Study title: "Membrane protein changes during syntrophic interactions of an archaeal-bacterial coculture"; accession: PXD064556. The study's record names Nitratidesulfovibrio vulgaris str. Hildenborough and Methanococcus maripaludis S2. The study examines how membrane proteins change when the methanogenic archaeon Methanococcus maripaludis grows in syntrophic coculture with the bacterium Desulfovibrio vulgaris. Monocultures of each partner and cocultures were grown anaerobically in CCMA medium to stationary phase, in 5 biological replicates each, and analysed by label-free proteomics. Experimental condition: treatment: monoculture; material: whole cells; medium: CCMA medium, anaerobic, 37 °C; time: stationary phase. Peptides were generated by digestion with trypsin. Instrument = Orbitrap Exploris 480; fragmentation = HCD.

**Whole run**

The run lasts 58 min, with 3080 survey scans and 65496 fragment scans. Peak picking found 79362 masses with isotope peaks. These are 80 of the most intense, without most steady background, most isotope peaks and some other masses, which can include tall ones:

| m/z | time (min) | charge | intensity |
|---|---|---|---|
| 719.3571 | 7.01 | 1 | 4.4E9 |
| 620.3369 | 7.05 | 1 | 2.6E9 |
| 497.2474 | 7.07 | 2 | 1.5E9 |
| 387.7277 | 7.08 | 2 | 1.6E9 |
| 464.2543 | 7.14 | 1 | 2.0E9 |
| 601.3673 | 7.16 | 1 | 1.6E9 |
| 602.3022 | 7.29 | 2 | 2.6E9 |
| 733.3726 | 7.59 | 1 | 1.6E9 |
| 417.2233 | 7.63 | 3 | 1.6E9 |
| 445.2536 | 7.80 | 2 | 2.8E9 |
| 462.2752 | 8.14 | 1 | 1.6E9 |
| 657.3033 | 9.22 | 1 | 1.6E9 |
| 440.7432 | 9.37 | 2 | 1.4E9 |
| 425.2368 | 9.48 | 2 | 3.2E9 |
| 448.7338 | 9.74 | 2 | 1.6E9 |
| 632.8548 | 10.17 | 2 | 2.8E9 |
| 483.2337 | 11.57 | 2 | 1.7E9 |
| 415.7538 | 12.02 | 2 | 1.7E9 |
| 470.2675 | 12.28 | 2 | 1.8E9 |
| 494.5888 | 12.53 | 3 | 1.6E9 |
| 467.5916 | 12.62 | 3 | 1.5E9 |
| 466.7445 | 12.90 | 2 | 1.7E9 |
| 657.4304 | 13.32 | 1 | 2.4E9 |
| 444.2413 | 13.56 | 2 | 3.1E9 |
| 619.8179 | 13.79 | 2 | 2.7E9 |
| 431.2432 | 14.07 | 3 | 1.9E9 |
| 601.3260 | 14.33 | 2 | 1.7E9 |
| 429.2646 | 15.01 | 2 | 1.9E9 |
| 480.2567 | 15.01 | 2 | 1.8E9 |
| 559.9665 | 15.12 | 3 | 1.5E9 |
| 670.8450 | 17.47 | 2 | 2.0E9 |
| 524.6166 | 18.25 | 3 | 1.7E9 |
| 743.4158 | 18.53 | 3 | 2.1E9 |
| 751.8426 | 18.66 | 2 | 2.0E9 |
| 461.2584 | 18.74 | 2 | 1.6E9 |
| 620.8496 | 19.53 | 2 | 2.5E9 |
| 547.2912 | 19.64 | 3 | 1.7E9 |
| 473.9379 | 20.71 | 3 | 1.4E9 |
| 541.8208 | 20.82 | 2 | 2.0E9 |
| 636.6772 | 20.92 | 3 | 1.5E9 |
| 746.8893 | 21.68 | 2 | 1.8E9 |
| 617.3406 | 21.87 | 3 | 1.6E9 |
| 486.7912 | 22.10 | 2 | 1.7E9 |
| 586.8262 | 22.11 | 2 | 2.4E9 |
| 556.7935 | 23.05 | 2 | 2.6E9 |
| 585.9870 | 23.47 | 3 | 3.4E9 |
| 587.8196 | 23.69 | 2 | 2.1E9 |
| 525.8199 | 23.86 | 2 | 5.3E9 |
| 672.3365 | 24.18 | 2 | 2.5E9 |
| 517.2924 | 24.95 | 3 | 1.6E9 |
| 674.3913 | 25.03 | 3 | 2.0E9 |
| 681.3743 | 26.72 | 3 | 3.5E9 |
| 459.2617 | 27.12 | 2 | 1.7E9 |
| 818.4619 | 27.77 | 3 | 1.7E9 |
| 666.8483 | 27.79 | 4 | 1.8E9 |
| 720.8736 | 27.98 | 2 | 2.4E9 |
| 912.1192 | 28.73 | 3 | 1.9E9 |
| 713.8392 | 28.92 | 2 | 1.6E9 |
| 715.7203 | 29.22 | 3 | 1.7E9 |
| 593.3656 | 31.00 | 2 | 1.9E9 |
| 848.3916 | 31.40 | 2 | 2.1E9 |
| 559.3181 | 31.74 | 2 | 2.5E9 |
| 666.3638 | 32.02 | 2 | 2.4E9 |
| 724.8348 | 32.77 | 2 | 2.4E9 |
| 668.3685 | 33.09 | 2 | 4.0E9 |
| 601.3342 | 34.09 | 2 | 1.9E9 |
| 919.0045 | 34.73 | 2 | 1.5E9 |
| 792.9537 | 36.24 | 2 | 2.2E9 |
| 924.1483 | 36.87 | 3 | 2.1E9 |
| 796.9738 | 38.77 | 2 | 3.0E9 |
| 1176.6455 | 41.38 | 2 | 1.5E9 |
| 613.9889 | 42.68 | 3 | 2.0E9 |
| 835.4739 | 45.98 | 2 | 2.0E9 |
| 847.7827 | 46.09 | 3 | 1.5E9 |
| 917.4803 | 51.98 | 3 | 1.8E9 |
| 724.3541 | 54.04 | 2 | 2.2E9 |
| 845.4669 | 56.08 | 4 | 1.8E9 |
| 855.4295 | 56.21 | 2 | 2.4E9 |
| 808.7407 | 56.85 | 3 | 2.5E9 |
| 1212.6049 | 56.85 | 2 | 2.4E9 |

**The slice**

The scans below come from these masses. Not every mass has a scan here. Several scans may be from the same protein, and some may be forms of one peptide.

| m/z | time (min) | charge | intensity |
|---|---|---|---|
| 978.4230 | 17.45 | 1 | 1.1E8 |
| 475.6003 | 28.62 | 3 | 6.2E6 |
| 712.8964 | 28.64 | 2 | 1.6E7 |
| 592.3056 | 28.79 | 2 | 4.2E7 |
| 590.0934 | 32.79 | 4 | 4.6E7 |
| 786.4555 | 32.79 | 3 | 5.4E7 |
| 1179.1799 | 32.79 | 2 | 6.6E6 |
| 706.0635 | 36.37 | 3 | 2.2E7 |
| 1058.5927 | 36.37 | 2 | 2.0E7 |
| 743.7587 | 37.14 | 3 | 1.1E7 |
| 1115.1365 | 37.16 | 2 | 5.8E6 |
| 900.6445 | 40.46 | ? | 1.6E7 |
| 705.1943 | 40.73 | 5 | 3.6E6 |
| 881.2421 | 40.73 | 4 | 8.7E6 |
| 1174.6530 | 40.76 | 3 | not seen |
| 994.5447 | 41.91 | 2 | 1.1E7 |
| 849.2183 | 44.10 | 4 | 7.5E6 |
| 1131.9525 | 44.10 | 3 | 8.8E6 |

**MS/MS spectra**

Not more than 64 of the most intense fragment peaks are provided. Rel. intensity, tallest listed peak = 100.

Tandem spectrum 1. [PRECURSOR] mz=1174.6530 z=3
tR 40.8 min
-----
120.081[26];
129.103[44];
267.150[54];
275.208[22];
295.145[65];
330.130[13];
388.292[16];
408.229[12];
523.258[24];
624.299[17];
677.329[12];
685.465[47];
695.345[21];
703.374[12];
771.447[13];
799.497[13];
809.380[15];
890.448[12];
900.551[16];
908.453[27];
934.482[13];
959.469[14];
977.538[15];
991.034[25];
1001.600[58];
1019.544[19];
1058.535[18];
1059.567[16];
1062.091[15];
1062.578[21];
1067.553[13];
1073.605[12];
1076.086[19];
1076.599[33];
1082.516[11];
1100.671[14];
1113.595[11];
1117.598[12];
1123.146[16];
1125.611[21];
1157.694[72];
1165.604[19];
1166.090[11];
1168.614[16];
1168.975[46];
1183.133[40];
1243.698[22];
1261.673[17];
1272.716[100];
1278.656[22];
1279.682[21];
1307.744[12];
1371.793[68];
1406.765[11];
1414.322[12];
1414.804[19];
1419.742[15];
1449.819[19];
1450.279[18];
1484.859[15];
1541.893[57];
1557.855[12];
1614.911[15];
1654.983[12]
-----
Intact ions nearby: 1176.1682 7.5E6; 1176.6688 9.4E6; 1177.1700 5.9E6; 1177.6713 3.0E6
Ions assigned:
275.208 y2
388.292 y3
685.465 y6
799.497 y7
900.551 y8
1001.600 y9
1100.671 y10
1157.694 y11
1272.716 y12
1371.793 y13
1484.859 y14
1541.893 y15
771.447 y15²⁺
1654.983 y16
1307.744 y24²⁺
1414.322 y26²⁺
1449.819 y27²⁺
1557.855 y29²⁺
1076.599 y30³⁺
295.145 b2
408.229 b3
523.258 b4
624.299 b5
695.345 b6
809.380 b7
908.453 b8
1165.604 b10
1278.656 b11
1406.765 b12
934.482 b16²⁺
991.034 b17²⁺
1019.544 b18²⁺
1076.086 b19²⁺
1125.611 b20²⁺
1183.133 b21²⁺
129.103 y1-H2O
677.329 b6-H2O
890.448 b8-H2O
1067.553 b19-NH3²⁺
267.150 a2
1168.975 prec-NH3³⁺
120.081 F immonium
Call: FFLDTANVEKIKEFNALGLVDGVTTNPSLIKK
Estimated probability: 98%
Alternative assignments: none in contention
Protein: Probable transaldolase (tal, Q6LXP1)

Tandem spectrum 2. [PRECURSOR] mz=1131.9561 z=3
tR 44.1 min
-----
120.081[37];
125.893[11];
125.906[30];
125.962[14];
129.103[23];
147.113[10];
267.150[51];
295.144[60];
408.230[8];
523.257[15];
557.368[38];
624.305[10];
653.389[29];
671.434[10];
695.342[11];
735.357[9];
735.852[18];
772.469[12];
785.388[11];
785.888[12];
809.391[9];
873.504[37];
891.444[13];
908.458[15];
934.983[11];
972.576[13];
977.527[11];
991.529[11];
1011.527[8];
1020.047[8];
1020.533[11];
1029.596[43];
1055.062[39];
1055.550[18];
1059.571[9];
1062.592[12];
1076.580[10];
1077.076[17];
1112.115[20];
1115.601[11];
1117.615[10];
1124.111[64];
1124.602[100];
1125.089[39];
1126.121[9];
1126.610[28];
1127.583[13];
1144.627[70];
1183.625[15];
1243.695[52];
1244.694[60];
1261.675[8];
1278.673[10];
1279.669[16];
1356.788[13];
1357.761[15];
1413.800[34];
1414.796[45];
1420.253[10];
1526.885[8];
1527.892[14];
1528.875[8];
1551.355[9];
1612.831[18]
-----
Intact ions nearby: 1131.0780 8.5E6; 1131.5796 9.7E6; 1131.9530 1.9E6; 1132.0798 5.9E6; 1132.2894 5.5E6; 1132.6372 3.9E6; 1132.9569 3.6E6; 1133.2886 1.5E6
Relative to scan 1, this peptide measures about 128.09 Da lighter. The peaks in common include scan 1's b2, b3, b4, b5, b6, b7, b8 and b11. Moved by the same mass: that scan's y2 to 147.113 (y1 here), y6 to 557.368 (y5 here), y9 to 873.504 (y8 here), y10 to 972.576 (y9 here), y11 to 1029.596 (y10 here).
Ions assigned:
147.113 y1
557.368 y5
873.504 y8
972.576 y9
1029.596 y10
1144.627 y11
1243.695 y12
1356.788 y13
1413.800 y14
1526.885 y15
295.144 b2
408.230 b3
523.257 b4
624.305 b5
695.342 b6
809.391 b7
908.458 b8
1278.673 b11
129.103 y1-H2O
1126.610 y11-H2O
267.150 a2
120.081 F immonium
1244.694 y12 isotope
1279.669 b11 isotope
1414.796 y14 isotope
1527.892 y15 isotope
Call: FFLDTANVEKIKEFNALGLVDGVTTNPSLIK
Estimated probability: 99%
Alternative assignments: none in contention
Protein: Probable transaldolase (tal, Q6LXP1)

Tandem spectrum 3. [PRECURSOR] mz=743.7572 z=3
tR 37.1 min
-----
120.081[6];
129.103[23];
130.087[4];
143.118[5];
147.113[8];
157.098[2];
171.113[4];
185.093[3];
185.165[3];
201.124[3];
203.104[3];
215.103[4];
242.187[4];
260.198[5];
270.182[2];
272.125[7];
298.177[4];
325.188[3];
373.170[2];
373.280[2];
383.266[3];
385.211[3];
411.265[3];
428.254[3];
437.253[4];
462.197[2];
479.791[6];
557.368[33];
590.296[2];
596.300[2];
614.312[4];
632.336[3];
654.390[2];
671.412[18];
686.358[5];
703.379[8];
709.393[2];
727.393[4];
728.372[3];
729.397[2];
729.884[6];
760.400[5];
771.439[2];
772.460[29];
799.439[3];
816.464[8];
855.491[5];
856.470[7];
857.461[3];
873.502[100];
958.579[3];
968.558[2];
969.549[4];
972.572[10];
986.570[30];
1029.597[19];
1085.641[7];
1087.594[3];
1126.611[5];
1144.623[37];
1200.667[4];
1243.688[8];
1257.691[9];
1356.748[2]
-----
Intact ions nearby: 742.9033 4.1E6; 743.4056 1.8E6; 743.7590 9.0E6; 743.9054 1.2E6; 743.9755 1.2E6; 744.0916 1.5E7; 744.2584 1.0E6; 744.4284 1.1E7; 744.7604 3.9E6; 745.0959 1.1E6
Relative to scan 2, this peptide measures about 1164.60 Da lighter. The peaks in common include scan 2's y1, y5, y8, y9, y10, y11 and y12.
Ions assigned:
147.113 y1
260.198 y2
373.280 y3
557.368 y5
671.412 y6
772.460 y7
873.502 y8
972.572 y9
1029.597 y10
1144.623 y11
1243.688 y12
242.187 b2
632.336 b5
703.379 b6
816.464 b7
437.253 b8²⁺
986.570 b9
1085.641 b10
1200.667 b11
1257.691 b12
1356.748 b13
729.397 b14²⁺
129.103 y1-H2O
130.087 y1-NH3
270.182 y5-H2O²⁺
654.390 y6-NH3
855.491 y8-H2O
428.254 y8-H2O²⁺
1126.611 y11-H2O
686.358 b6-NH3
799.439 b7-NH3
968.558 b9-H2O
969.549 b9-NH3
958.579 a9
143.118 int(LG-CO)
157.098 int(GV)
171.113 int(LG)
185.093 int(PS)
201.124 int(VT)
203.104 int(TT)
215.103 int(VD)
272.125 int(VDG)
298.177 int(PSL)
373.170 int(DGVT)
383.266 int(LGLV)
385.211 int(GLVD)
411.265 int(PSLI)
462.197 int(EFNA)
120.081 F immonium
Call: IKEFNALGLVDGVTTNPSLIK
Estimated probability: 99%
Alternative assignments: none in contention
Protein: Probable transaldolase (tal, Q6LXP1)

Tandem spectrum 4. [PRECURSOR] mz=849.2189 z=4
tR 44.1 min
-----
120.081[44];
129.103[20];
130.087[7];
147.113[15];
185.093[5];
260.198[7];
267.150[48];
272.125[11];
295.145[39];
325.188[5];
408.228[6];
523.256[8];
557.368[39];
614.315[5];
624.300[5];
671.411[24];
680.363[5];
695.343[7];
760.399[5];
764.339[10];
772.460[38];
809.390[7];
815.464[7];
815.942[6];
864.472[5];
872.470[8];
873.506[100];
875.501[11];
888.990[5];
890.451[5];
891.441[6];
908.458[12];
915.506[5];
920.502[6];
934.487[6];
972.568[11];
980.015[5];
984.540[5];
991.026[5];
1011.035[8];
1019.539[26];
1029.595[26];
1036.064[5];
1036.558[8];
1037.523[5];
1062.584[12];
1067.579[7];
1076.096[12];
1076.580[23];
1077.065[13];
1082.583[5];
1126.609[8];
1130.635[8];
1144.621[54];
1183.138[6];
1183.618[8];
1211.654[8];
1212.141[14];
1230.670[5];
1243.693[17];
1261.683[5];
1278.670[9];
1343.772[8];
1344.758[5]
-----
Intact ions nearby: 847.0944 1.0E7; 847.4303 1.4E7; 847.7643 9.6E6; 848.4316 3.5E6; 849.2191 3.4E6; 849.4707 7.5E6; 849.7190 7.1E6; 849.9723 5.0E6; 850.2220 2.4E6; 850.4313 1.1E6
Same neutral mass as scan 2, at another charge and at about the same time. Recurring here: scan 2's b11, y1, y5, y8, y9, y10, y11 and y12.
Ions assigned:
147.113 y1
260.198 y2
557.368 y5
671.411 y6
772.460 y7
873.506 y8
972.568 y9
1029.595 y10
1144.621 y11
1243.693 y12
295.145 b2
408.228 b3
523.256 b4
624.300 b5
695.343 b6
809.390 b7
908.458 b8
1278.670 b11
934.487 b16²⁺
991.026 b17²⁺
1019.539 b18²⁺
1183.138 b21²⁺
1211.654 b22²⁺
129.103 y1-H2O
130.087 y1-NH3
1126.609 y11-H2O
890.451 b8-H2O
1011.035 b18-NH3²⁺
1067.579 b19-NH3²⁺
267.150 a2
185.093 int(PS)
272.125 int(VDG)
120.081 F immonium
Call: FFLDTANVEKIKEFNALGLVDGVTTNPSLIK
Estimated probability: 99%
Alternative assignments: none in contention
Protein: Probable transaldolase (tal, Q6LXP1)

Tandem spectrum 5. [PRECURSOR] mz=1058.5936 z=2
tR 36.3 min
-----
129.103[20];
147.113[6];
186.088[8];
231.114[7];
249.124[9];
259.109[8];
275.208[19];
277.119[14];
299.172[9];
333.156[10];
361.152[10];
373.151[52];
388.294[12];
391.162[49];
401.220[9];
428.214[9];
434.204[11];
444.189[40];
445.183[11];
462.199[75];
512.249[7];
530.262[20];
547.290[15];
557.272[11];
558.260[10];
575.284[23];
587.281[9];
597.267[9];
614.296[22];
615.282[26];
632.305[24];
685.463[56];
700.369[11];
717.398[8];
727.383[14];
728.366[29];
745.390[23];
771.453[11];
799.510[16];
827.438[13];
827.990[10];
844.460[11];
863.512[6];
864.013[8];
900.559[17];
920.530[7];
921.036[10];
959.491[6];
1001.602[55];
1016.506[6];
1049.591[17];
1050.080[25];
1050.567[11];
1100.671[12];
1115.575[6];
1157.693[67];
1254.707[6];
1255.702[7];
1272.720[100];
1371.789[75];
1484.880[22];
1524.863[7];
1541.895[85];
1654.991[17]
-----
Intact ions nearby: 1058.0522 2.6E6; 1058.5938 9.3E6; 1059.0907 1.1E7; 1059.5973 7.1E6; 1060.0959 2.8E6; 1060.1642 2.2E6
Relative to scan 1, the neutral mass is about 1405.76 Da lighter. Shared peaks include that scan's y10, y11, y12, y13, y14, y15, y15²⁺ and y16.
Ions assigned:
147.113 y1
275.208 y2
388.294 y3
685.463 y6
799.510 y7
900.559 y8
1001.602 y9
1100.671 y10
1157.693 y11
1272.720 y12
1371.789 y13
1484.880 y14
1541.895 y15
771.453 y15²⁺
1654.991 y16
827.990 y16²⁺
863.512 y17²⁺
920.530 y18²⁺
277.119 b2
391.162 b3
462.199 b4
575.284 b5
632.305 b6
745.390 b7
844.460 b8
959.491 b9
1016.506 b10
1115.575 b11
129.103 y1-H2O
1254.707 y12-H2O
1255.702 y12-NH3
1524.863 y15-NH3
259.109 b2-H2O
373.151 b3-H2O
444.189 b4-H2O
557.272 b5-H2O
558.260 b5-NH3
614.296 b6-H2O
615.282 b6-NH3
727.383 b7-H2O
728.366 b7-NH3
827.438 b8-NH3
249.124 a2
434.204 a4
547.290 a5
717.398 a7
1049.591 prec-H2O²⁺
1050.080 prec-NH3²⁺
186.088 int(NA)
299.172 int(NAL)
333.156 int(FNA)
864.013 y17²⁺ isotope
921.036 y18²⁺ isotope
Call: EFNALGLVDGVTTNPSLIKK
Estimated probability: 99%
Alternative assignments: none in contention
Protein: Probable transaldolase (tal, Q6LXP1)

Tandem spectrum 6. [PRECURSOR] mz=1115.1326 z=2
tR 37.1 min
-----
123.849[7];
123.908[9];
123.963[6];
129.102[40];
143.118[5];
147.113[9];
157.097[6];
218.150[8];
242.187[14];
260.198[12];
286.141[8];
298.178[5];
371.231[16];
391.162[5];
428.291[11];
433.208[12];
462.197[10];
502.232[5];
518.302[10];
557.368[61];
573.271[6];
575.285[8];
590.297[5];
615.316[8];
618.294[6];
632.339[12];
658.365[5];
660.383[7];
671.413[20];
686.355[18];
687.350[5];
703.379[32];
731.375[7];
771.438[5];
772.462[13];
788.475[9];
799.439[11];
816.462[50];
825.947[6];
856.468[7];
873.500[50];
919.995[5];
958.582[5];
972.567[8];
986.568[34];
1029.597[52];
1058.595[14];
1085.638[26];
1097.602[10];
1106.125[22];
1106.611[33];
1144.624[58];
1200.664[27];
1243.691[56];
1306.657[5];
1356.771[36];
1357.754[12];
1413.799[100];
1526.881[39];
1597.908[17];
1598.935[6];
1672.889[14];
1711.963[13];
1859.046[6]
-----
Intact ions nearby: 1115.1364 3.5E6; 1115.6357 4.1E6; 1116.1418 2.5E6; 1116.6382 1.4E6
The same neutral mass as scan 3, at another charge and at about the same time. Recurring here: scan 3's y2, y5, y6, y7, y9, y10, y11 and y12.
Ions assigned:
147.113 y1
260.198 y2
557.368 y5
671.413 y6
772.462 y7
972.567 y9
1029.597 y10
1144.624 y11
1243.691 y12
1413.799 y14
1526.881 y15
1597.908 y16
1711.963 y17
1859.046 y18
1058.595 y20²⁺
242.187 b2
371.231 b3
518.302 b4
632.339 b5
703.379 b6
816.462 b7
986.568 b9
1085.638 b10
1200.664 b11
1356.771 b13
1672.889 b16
129.102 y1-H2O
615.316 b5-NH3
686.355 b6-NH3
799.439 b7-NH3
919.995 b18-H2O²⁺
1106.125 prec-H2O²⁺
1106.611 prec-NH3²⁺
157.097 int(GV)
298.178 int(PSL)
391.162 int(EFN)
462.197 int(EFNA)
Call: IKEFNALGLVDGVTTNPSLIK
Estimated probability: 99%
Alternative assignments: none in contention
Protein: Probable transaldolase (tal, Q6LXP1)

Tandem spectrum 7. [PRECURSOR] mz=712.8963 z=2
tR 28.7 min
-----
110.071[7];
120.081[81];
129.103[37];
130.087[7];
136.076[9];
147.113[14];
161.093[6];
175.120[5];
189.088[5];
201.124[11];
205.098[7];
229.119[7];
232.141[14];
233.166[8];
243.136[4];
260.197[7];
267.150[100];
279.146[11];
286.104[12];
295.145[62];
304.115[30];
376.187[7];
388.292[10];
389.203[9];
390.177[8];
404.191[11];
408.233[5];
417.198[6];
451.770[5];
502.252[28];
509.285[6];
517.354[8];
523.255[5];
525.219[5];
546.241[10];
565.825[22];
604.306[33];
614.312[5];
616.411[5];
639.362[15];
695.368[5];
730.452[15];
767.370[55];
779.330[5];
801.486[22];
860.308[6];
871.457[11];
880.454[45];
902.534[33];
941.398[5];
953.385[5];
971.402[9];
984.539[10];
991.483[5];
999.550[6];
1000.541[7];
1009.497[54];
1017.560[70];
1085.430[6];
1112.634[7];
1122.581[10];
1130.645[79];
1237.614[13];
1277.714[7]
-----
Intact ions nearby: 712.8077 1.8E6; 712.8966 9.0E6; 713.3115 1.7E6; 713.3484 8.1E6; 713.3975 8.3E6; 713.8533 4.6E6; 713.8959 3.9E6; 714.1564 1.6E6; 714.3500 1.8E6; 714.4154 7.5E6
Compared with scan 2, this peptide measures about 1969.07 Da lighter. Recurring here: that scan's b2, b3, b4 and y1.
Ions assigned:
147.113 y1
260.197 y2
388.292 y3
616.411 y5
730.452 y6
801.486 y7
902.534 y8
451.770 y8²⁺
1017.560 y9
509.285 y9²⁺
1130.645 y10
565.825 y10²⁺
1277.714 y11
639.362 y11²⁺
295.145 b2
408.233 b3
523.255 b4
129.103 y1-H2O
130.087 y1-NH3
999.550 y9-H2O
1000.541 y9-NH3
1112.634 y10-H2O
267.150 a2
201.124 int(LD-CO)
229.119 int(LD)
376.187 int(FLD)
120.081 F immonium
Call: FFLDTANVEKIK
Estimated probability: 99%
Alternative assignments: none in contention
Protein: Probable transaldolase (tal, Q6LXP1)
Likely also present: TSDIELYSLGDGR (2+), giving y1 175.120, b2 189.088, y2 232.141, b3 304.115, y4 404.191, b4 417.198, b5 546.241, y6 604.306, y7 767.370, y8 880.454, y9 1009.497, y10 1122.581, y11 1237.614

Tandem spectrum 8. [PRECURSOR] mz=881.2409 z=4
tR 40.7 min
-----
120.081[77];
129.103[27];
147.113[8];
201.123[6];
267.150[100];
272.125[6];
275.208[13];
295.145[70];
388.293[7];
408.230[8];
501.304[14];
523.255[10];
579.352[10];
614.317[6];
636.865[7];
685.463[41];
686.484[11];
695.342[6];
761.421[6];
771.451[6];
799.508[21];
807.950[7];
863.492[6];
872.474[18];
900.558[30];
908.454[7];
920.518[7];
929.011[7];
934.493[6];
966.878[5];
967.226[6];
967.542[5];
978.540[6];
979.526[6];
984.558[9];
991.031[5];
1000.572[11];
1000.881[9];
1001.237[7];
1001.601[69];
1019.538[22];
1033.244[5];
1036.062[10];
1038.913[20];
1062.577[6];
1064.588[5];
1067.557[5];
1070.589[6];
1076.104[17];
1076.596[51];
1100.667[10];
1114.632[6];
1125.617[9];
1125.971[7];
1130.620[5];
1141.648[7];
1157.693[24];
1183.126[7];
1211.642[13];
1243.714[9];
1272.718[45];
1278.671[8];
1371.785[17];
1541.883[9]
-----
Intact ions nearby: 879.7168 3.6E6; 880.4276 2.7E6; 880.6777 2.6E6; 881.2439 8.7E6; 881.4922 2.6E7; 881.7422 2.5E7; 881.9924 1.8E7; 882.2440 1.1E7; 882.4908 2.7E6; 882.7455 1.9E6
Same neutral mass as scan 1, in a different charge state and at about the same time. Shared peaks include scan 1's y9, y10, y11, y12, y13, y15, y15²⁺ and y30³⁺.
Ions assigned:
147.113 y1
275.208 y2
388.293 y3
685.463 y6
799.508 y7
900.558 y8
1001.601 y9
501.304 y9²⁺
1100.667 y10
1157.693 y11
579.352 y11²⁺
1272.718 y12
636.865 y12²⁺
1371.785 y13
1541.883 y15
771.451 y15²⁺
966.878 y27³⁺
1000.572 y28³⁺
1038.913 y29³⁺
1076.596 y30³⁺
295.145 b2
408.230 b3
523.255 b4
695.342 b6
908.454 b8
1278.671 b11
934.493 b16²⁺
991.031 b17²⁺
1019.538 b18²⁺
1125.617 b20²⁺
1183.126 b21²⁺
1211.642 b22²⁺
129.103 y1-H2O
1067.557 b19-NH3²⁺
267.150 a2
201.123 int(VT)
272.125 int(VDG)
120.081 F immonium
Call: FFLDTANVEKIKEFNALGLVDGVTTNPSLIKK
Estimated probability: 99%
Alternative assignments: none in contention
Protein: Probable transaldolase (tal, Q6LXP1)

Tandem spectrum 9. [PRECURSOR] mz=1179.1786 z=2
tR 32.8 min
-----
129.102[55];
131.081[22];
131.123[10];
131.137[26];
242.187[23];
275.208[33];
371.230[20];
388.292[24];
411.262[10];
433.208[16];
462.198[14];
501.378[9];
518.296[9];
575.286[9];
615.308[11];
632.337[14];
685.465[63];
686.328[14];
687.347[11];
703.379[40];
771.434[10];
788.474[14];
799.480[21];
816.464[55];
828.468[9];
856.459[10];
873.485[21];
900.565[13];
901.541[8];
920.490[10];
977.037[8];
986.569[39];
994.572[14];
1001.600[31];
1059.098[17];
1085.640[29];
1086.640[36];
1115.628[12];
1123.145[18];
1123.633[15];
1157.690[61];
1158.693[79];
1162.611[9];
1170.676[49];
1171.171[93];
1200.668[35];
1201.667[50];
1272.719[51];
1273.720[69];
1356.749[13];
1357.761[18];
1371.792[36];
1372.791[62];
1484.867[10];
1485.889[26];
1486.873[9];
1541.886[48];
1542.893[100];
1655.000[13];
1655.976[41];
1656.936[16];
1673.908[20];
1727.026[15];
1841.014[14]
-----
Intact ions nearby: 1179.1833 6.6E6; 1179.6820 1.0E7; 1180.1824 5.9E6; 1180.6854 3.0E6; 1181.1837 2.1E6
Relative to scan 6, this peptide measures about 128.09 Da heavier. Recurring here: scan 6's b4, b5, b6, b7, b9, b10, b11 and b13. Shifted by that mass: scan 6's y1 to 275.208 (y2 here), y2 to 388.292 (y3 here), y5 to 685.465 (y6 here), y10 to 1157.690 (y11 here), y11 to 1272.719 (y12 here).
Ions assigned:
275.208 y2
388.292 y3
501.378 y4
685.465 y6
1001.600 y9
1157.690 y11
1272.719 y12
1371.792 y13
1484.867 y14
1541.886 y15
242.187 b2
371.230 b3
518.296 b4
632.337 b5
703.379 b6
816.464 b7
873.485 b8
986.569 b9
1085.640 b10
1200.668 b11
1356.749 b13
129.102 y1-H2O
615.308 b5-NH3
856.459 b8-NH3
920.490 b18-NH3²⁺
788.474 a7
1170.676 prec-NH3²⁺
411.262 int(PSLI)
462.198 int(EFNA)
1086.640 b10 isotope
1158.693 y11 isotope
1171.171 prec-NH3²⁺ isotope
1201.667 b11 isotope
1273.720 y12 isotope
1357.761 b13 isotope
Call: IKEFNALGLVDGVTTNPSLIKK
Estimated probability: 99%
Alternative assignments: none in contention
Protein: Probable transaldolase (tal, Q6LXP1)

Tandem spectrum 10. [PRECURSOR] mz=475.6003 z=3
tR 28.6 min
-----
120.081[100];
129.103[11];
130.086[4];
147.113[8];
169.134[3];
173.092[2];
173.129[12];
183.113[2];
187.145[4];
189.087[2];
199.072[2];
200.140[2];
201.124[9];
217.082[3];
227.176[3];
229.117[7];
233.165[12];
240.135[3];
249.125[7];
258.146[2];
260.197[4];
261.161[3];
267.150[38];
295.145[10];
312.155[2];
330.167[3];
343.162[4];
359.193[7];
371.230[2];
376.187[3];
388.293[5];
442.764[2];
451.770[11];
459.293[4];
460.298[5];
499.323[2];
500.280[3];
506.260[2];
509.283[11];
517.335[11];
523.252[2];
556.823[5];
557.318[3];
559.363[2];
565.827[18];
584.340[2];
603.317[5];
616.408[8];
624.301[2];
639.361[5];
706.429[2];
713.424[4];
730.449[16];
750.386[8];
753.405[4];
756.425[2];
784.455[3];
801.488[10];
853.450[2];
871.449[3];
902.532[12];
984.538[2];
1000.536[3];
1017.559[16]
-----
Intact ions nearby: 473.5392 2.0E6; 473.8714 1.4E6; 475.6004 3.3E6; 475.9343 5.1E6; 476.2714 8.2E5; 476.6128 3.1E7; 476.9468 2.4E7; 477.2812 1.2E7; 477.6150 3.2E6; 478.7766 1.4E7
The same neutral mass as scan 7, at another charge and at about the same time. The peaks in common include that scan's y6, y7, y8, y8²⁺, y9, y9²⁺, y10²⁺ and y11²⁺.
Ions assigned:
147.113 y1
260.197 y2
388.293 y3
517.335 y4
616.408 y5
730.449 y6
801.488 y7
902.532 y8
451.770 y8²⁺
1017.559 y9
509.283 y9²⁺
565.827 y10²⁺
639.361 y11²⁺
295.145 b2
523.252 b4
624.301 b5
129.103 y1-H2O
130.086 y1-NH3
499.323 y4-H2O
713.424 y6-NH3
784.455 y7-NH3
442.764 y8-H2O²⁺
1000.536 y9-NH3
500.280 y9-H2O²⁺
556.823 y10-H2O²⁺
557.318 y10-NH3²⁺
267.150 a2
173.092 int(TA)
189.087 int(DT-CO)
199.072 int(DT-H2O)
201.124 int(LD-CO)
217.082 int(DT)
229.117 int(LD)
233.165 int(FL-CO)
240.135 int(EK-H2O)
258.146 int(EK)
261.161 int(FL)
312.155 int(LDT-H2O)
330.167 int(LDT)
343.162 int(NVE)
371.230 int(EKI)
376.187 int(FLD)
120.081 F immonium
Call: FFLDTANVEKIK
Estimated probability: 99%
Alternative assignments: none in contention
Protein: Probable transaldolase (tal, Q6LXP1)

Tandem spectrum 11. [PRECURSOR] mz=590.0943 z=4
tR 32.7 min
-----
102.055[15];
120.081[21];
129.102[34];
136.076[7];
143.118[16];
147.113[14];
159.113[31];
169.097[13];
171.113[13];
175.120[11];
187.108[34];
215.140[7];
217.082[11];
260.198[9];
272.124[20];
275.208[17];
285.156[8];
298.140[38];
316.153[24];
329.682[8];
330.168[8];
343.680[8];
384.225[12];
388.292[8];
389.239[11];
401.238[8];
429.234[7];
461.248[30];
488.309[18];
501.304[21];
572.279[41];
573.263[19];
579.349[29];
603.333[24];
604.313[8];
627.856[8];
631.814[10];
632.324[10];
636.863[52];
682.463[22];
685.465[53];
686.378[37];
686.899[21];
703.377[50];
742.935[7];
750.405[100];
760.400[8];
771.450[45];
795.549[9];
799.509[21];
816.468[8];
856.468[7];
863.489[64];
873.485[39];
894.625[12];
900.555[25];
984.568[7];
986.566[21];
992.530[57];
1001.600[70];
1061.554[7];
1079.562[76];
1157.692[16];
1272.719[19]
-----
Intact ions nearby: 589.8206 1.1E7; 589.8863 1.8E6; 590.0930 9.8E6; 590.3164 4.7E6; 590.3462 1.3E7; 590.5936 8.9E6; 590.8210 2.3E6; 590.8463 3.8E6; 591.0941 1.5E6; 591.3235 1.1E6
Same neutral mass as scan 9, in a different charge state and at about the same time. The peaks in common include that scan's b8, b9, y2, y3, y6, y9, y11 and y12.
Ions assigned:
147.113 y1
275.208 y2
388.292 y3
685.465 y6
799.509 y7
900.555 y8
1001.600 y9
501.304 y9²⁺
1157.692 y11
579.349 y11²⁺
1272.719 y12
636.863 y12²⁺
742.935 y14²⁺
771.450 y15²⁺
703.377 b6
816.468 b7
873.485 b8
986.566 b9
129.102 y1-H2O
984.568 y9-NH3
627.856 y12-H2O²⁺
343.680 b6-NH3²⁺
272.124 int(VDG)
102.055 E immonium
120.081 F immonium
Call: IKEFNALGLVDGVTTNPSLIKK
Estimated probability: 99%
Alternative assignments: none in contention
Protein: Probable transaldolase (tal, Q6LXP1)
Likely also present: VSEIFDVELK (2+), giving b2 187.108, y2 260.198, b3 316.153, y3 389.239, b4 429.234, y4 488.309, y5 603.333, y6 750.405, y7 863.489, y8 992.530, y9 1079.562

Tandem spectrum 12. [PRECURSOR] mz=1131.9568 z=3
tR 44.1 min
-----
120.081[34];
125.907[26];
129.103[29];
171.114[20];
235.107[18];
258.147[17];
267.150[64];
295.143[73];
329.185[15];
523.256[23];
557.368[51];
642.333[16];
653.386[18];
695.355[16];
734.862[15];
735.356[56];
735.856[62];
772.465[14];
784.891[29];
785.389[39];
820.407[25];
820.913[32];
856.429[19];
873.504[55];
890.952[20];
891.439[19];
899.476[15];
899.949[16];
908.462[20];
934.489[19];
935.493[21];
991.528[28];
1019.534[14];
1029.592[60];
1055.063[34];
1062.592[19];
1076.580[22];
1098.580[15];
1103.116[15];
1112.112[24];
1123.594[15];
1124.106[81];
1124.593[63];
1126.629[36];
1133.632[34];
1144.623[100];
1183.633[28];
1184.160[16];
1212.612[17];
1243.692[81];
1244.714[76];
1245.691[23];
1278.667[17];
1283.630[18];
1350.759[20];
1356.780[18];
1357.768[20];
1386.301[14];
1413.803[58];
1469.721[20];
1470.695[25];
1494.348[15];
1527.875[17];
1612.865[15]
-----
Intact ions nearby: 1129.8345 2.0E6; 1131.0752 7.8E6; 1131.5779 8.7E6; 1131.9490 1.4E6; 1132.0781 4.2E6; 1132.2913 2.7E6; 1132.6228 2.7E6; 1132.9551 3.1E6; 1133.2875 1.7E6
Same neutral mass as scan 4, in a different charge state and at about the same time. Recurring here: scan 4's b16²⁺, b18²⁺, y5, y7, y8, y10, y11 and y12.
Ions assigned:
557.368 y5
772.465 y7
873.504 y8
1029.592 y10
1144.623 y11
1243.692 y12
1356.780 y13
1413.803 y14
295.143 b2
523.256 b4
908.462 b8
1278.667 b11
934.489 b16²⁺
1019.534 b18²⁺
129.103 y1-H2O
653.386 y6-H2O
1126.629 y11-H2O
891.439 b8-NH3
267.150 a2
258.147 int(GVT)
120.081 F immonium
Call: FFLDTANVEKIKEFNALGLVDGVTTNPSLIK
Estimated probability: 90%
Alternative assignments: none in contention
Protein: Probable transaldolase (tal, Q6LXP1)

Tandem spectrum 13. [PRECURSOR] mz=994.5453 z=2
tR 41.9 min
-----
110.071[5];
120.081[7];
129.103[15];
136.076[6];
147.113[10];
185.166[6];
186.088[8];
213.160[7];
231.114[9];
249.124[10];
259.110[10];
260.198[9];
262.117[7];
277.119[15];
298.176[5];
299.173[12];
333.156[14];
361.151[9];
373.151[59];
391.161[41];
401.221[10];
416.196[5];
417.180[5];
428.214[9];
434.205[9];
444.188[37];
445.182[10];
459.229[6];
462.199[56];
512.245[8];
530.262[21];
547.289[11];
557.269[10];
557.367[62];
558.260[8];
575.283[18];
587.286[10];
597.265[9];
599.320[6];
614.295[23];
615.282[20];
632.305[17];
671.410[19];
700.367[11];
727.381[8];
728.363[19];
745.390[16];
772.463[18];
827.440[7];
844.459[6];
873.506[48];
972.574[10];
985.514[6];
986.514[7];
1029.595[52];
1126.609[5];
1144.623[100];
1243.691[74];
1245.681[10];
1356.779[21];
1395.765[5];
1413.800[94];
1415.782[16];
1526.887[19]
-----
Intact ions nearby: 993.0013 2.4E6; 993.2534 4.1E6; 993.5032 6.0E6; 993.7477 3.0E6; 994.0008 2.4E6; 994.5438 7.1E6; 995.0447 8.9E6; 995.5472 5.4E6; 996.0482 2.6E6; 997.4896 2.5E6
Compared with scan 5, the neutral mass is about 128.10 Da lighter. Recurring here: scan 5's b2, b3, b4, b5, b6, b7, b8 and y1. Shifted by that mass: scan 5's y3 to 260.198 (y2 here), y6 to 557.367 (y5 here), y7 to 671.410 (y6 here), y8 to 772.463 (y7 here), y9 to 873.506 (y8 here).
Ions assigned:
147.113 y1
260.198 y2
557.367 y5
671.410 y6
772.463 y7
873.506 y8
972.574 y9
1029.595 y10
1144.623 y11
1243.691 y12
1356.779 y13
1413.800 y14
1526.887 y15
277.119 b2
391.161 b3
462.199 b4
575.283 b5
632.305 b6
745.390 b7
844.459 b8
129.103 y1-H2O
1126.609 y11-H2O
259.110 b2-H2O
373.151 b3-H2O
444.188 b4-H2O
557.269 b5-H2O
558.260 b5-NH3
614.295 b6-H2O
615.282 b6-NH3
727.381 b7-H2O
728.363 b7-NH3
249.124 a2
434.205 a4
547.289 a5
185.166 int(LV-CO)
186.088 int(NA)
213.160 int(LV)
298.176 int(PSL)
299.173 int(NAL)
333.156 int(FNA)
120.081 F immonium
Call: EFNALGLVDGVTTNPSLIK
Estimated probability: 99%
Alternative assignments: none in contention
Protein: Probable transaldolase (tal, Q6LXP1)

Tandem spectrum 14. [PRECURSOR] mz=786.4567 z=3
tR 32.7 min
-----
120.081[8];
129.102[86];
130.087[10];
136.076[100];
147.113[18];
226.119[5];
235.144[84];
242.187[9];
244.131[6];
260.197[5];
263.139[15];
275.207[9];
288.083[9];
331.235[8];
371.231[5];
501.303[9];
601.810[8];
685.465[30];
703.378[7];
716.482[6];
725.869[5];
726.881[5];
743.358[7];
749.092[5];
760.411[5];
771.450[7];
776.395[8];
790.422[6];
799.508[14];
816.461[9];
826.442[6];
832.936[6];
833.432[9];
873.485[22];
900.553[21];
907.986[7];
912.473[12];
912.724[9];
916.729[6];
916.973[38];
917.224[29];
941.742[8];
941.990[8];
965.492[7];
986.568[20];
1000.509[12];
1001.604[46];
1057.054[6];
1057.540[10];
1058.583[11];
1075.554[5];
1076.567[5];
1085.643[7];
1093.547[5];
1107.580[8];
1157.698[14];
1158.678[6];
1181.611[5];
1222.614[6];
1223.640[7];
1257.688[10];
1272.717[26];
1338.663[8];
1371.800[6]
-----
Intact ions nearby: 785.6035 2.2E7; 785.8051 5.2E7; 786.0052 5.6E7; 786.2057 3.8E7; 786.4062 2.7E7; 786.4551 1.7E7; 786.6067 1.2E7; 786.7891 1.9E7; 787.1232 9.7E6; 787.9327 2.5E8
Same neutral mass as scan 11, at another charge and at about the same time. Recurring here: that scan's y6, y7, y8, y9, y9²⁺, y11, y12 and y15²⁺.
Ions assigned:
147.113 y1
275.207 y2
685.465 y6
799.508 y7
900.553 y8
1001.604 y9
501.303 y9²⁺
1157.698 y11
1272.717 y12
1371.800 y13
771.450 y15²⁺
1058.583 y20²⁺
242.187 b2
371.231 b3
703.378 b6
816.461 b7
873.485 b8
986.568 b9
1085.643 b10
1257.688 b12
129.102 y1-H2O
130.087 y1-NH3
120.081 F immonium
Call: IKEFNALGLVDGVTTNPSLIKK
Estimated probability: 99%
Alternative assignments: none in contention
Protein: Probable transaldolase (tal, Q6LXP1)

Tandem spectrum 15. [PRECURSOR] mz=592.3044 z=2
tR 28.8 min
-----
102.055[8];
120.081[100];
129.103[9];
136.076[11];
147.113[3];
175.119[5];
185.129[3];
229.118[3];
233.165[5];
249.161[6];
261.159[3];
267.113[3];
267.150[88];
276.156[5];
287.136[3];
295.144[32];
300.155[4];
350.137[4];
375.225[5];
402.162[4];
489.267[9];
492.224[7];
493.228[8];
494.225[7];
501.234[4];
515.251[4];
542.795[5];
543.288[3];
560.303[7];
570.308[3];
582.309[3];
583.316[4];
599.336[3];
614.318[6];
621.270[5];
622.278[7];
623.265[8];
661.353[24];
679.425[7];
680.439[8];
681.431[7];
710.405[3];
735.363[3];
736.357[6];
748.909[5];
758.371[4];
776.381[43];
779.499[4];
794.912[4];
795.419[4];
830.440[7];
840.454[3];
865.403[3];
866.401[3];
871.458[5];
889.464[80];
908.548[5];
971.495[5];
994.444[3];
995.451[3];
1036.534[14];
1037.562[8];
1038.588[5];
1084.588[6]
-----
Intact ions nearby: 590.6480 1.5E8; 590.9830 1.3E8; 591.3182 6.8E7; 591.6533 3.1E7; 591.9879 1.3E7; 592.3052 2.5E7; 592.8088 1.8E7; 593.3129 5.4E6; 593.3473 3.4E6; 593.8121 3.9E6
Against scan 7, the neutral mass is about 241.18 Da lighter. Shared peaks include scan 7's b2 and y1. Moved by the same mass: scan 7's y5 to 375.225 (y3 here), y6 to 489.267 (y4 here), y7 to 560.303 (y5 here), y8 to 661.353 (y6 here), y9 to 776.381 (y7 here).
Ions assigned:
147.113 y1
276.156 y2
375.225 y3
489.267 y4
560.303 y5
661.353 y6
776.381 y7
889.464 y8
1036.534 y9
295.144 b2
129.103 y1-H2O
758.371 y7-H2O
871.458 y8-H2O
267.150 a2
229.118 int(LD)
233.165 int(FL-CO)
261.159 int(FL)
287.136 int(TAN)
402.162 int(DTAN)
102.055 E immonium
120.081 F immonium
Call: FFLDTANVEK
Estimated probability: 99%
Alternative assignments: none in contention
Protein: Probable transaldolase (tal, Q6LXP1)

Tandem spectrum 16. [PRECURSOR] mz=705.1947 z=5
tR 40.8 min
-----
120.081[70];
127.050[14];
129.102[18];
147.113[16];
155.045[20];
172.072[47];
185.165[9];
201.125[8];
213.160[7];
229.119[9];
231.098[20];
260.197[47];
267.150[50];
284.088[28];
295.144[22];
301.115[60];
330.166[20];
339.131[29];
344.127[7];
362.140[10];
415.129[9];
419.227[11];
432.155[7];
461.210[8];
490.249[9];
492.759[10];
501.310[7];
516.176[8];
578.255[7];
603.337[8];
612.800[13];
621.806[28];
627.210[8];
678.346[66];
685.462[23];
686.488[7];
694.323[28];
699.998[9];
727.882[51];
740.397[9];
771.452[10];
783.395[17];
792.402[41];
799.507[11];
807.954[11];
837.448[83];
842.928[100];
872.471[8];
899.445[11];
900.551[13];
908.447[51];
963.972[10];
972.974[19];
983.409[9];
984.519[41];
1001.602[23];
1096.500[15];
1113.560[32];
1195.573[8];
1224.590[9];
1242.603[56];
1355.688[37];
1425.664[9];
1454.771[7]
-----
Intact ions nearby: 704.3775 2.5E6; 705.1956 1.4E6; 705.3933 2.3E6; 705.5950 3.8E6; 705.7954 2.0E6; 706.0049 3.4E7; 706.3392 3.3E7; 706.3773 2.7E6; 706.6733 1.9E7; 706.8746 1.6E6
The same neutral mass as scan 1, at another charge and at about the same time. The peaks in common include that scan's b2, b8, y6, y7, y8, y9 and y15²⁺.
Ions assigned:
147.113 y1
685.462 y6
799.507 y7
900.551 y8
1001.602 y9
501.310 y9²⁺
771.452 y15²⁺
295.144 b2
908.447 b8
129.102 y1-H2O
267.150 a2
330.166 int(LDT)
120.081 F immonium
Call: FFLDTANVEKIKEFNALGLVDGVTTNPSLIKK
Estimated probability: 90%
Alternative assignments: none in contention
Protein: Probable transaldolase (tal, Q6LXP1)
Likely also present: GNEMTEVIEEFPHLDDIK (3+), giving b2 172.072, y2 260.197, b3 301.115, b4 432.155, y4 490.249, y5 603.337, y6 740.397, y7 837.448, y8 984.519, y9 1113.560, y10 1242.603, y11 1355.688

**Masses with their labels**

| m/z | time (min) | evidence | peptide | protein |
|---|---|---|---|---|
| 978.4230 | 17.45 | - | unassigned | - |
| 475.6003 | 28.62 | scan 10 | FFLDTANVEKIK | tal |
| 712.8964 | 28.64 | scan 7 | FFLDTANVEKIK | tal |
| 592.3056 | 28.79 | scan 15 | FFLDTANVEK | tal |
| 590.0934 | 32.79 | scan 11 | IKEFNALGLVDGVTTNPSLIKK | tal |
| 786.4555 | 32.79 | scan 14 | IKEFNALGLVDGVTTNPSLIKK | tal |
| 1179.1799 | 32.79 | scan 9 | IKEFNALGLVDGVTTNPSLIKK | tal |
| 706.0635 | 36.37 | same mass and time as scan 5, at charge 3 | EFNALGLVDGVTTNPSLIKK | tal |
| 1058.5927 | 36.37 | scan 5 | EFNALGLVDGVTTNPSLIKK | tal |
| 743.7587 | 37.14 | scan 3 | IKEFNALGLVDGVTTNPSLIK | tal |
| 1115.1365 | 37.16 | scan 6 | IKEFNALGLVDGVTTNPSLIK | tal |
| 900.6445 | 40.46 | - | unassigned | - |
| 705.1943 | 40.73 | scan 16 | FFLDTANVEKIKEFNALGLVDGVTTNPSLIKK | tal |
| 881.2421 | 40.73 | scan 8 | FFLDTANVEKIKEFNALGLVDGVTTNPSLIKK | tal |
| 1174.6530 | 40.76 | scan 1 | FFLDTANVEKIKEFNALGLVDGVTTNPSLIKK | tal |
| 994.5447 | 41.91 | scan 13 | EFNALGLVDGVTTNPSLIK | tal |
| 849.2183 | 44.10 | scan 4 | FFLDTANVEKIKEFNALGLVDGVTTNPSLIK | tal |
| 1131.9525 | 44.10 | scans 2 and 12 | FFLDTANVEKIKEFNALGLVDGVTTNPSLIK | tal |

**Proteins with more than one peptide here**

- Scans 1, 2, 3, 4, 5, 6, 7, 8, 9, 10, 11, 12, 13, 14, 15 and 16: 8 peptides of Probable transaldolase (tal, Q6LXP1). These scans cover residues 3-34 of its 215 residues.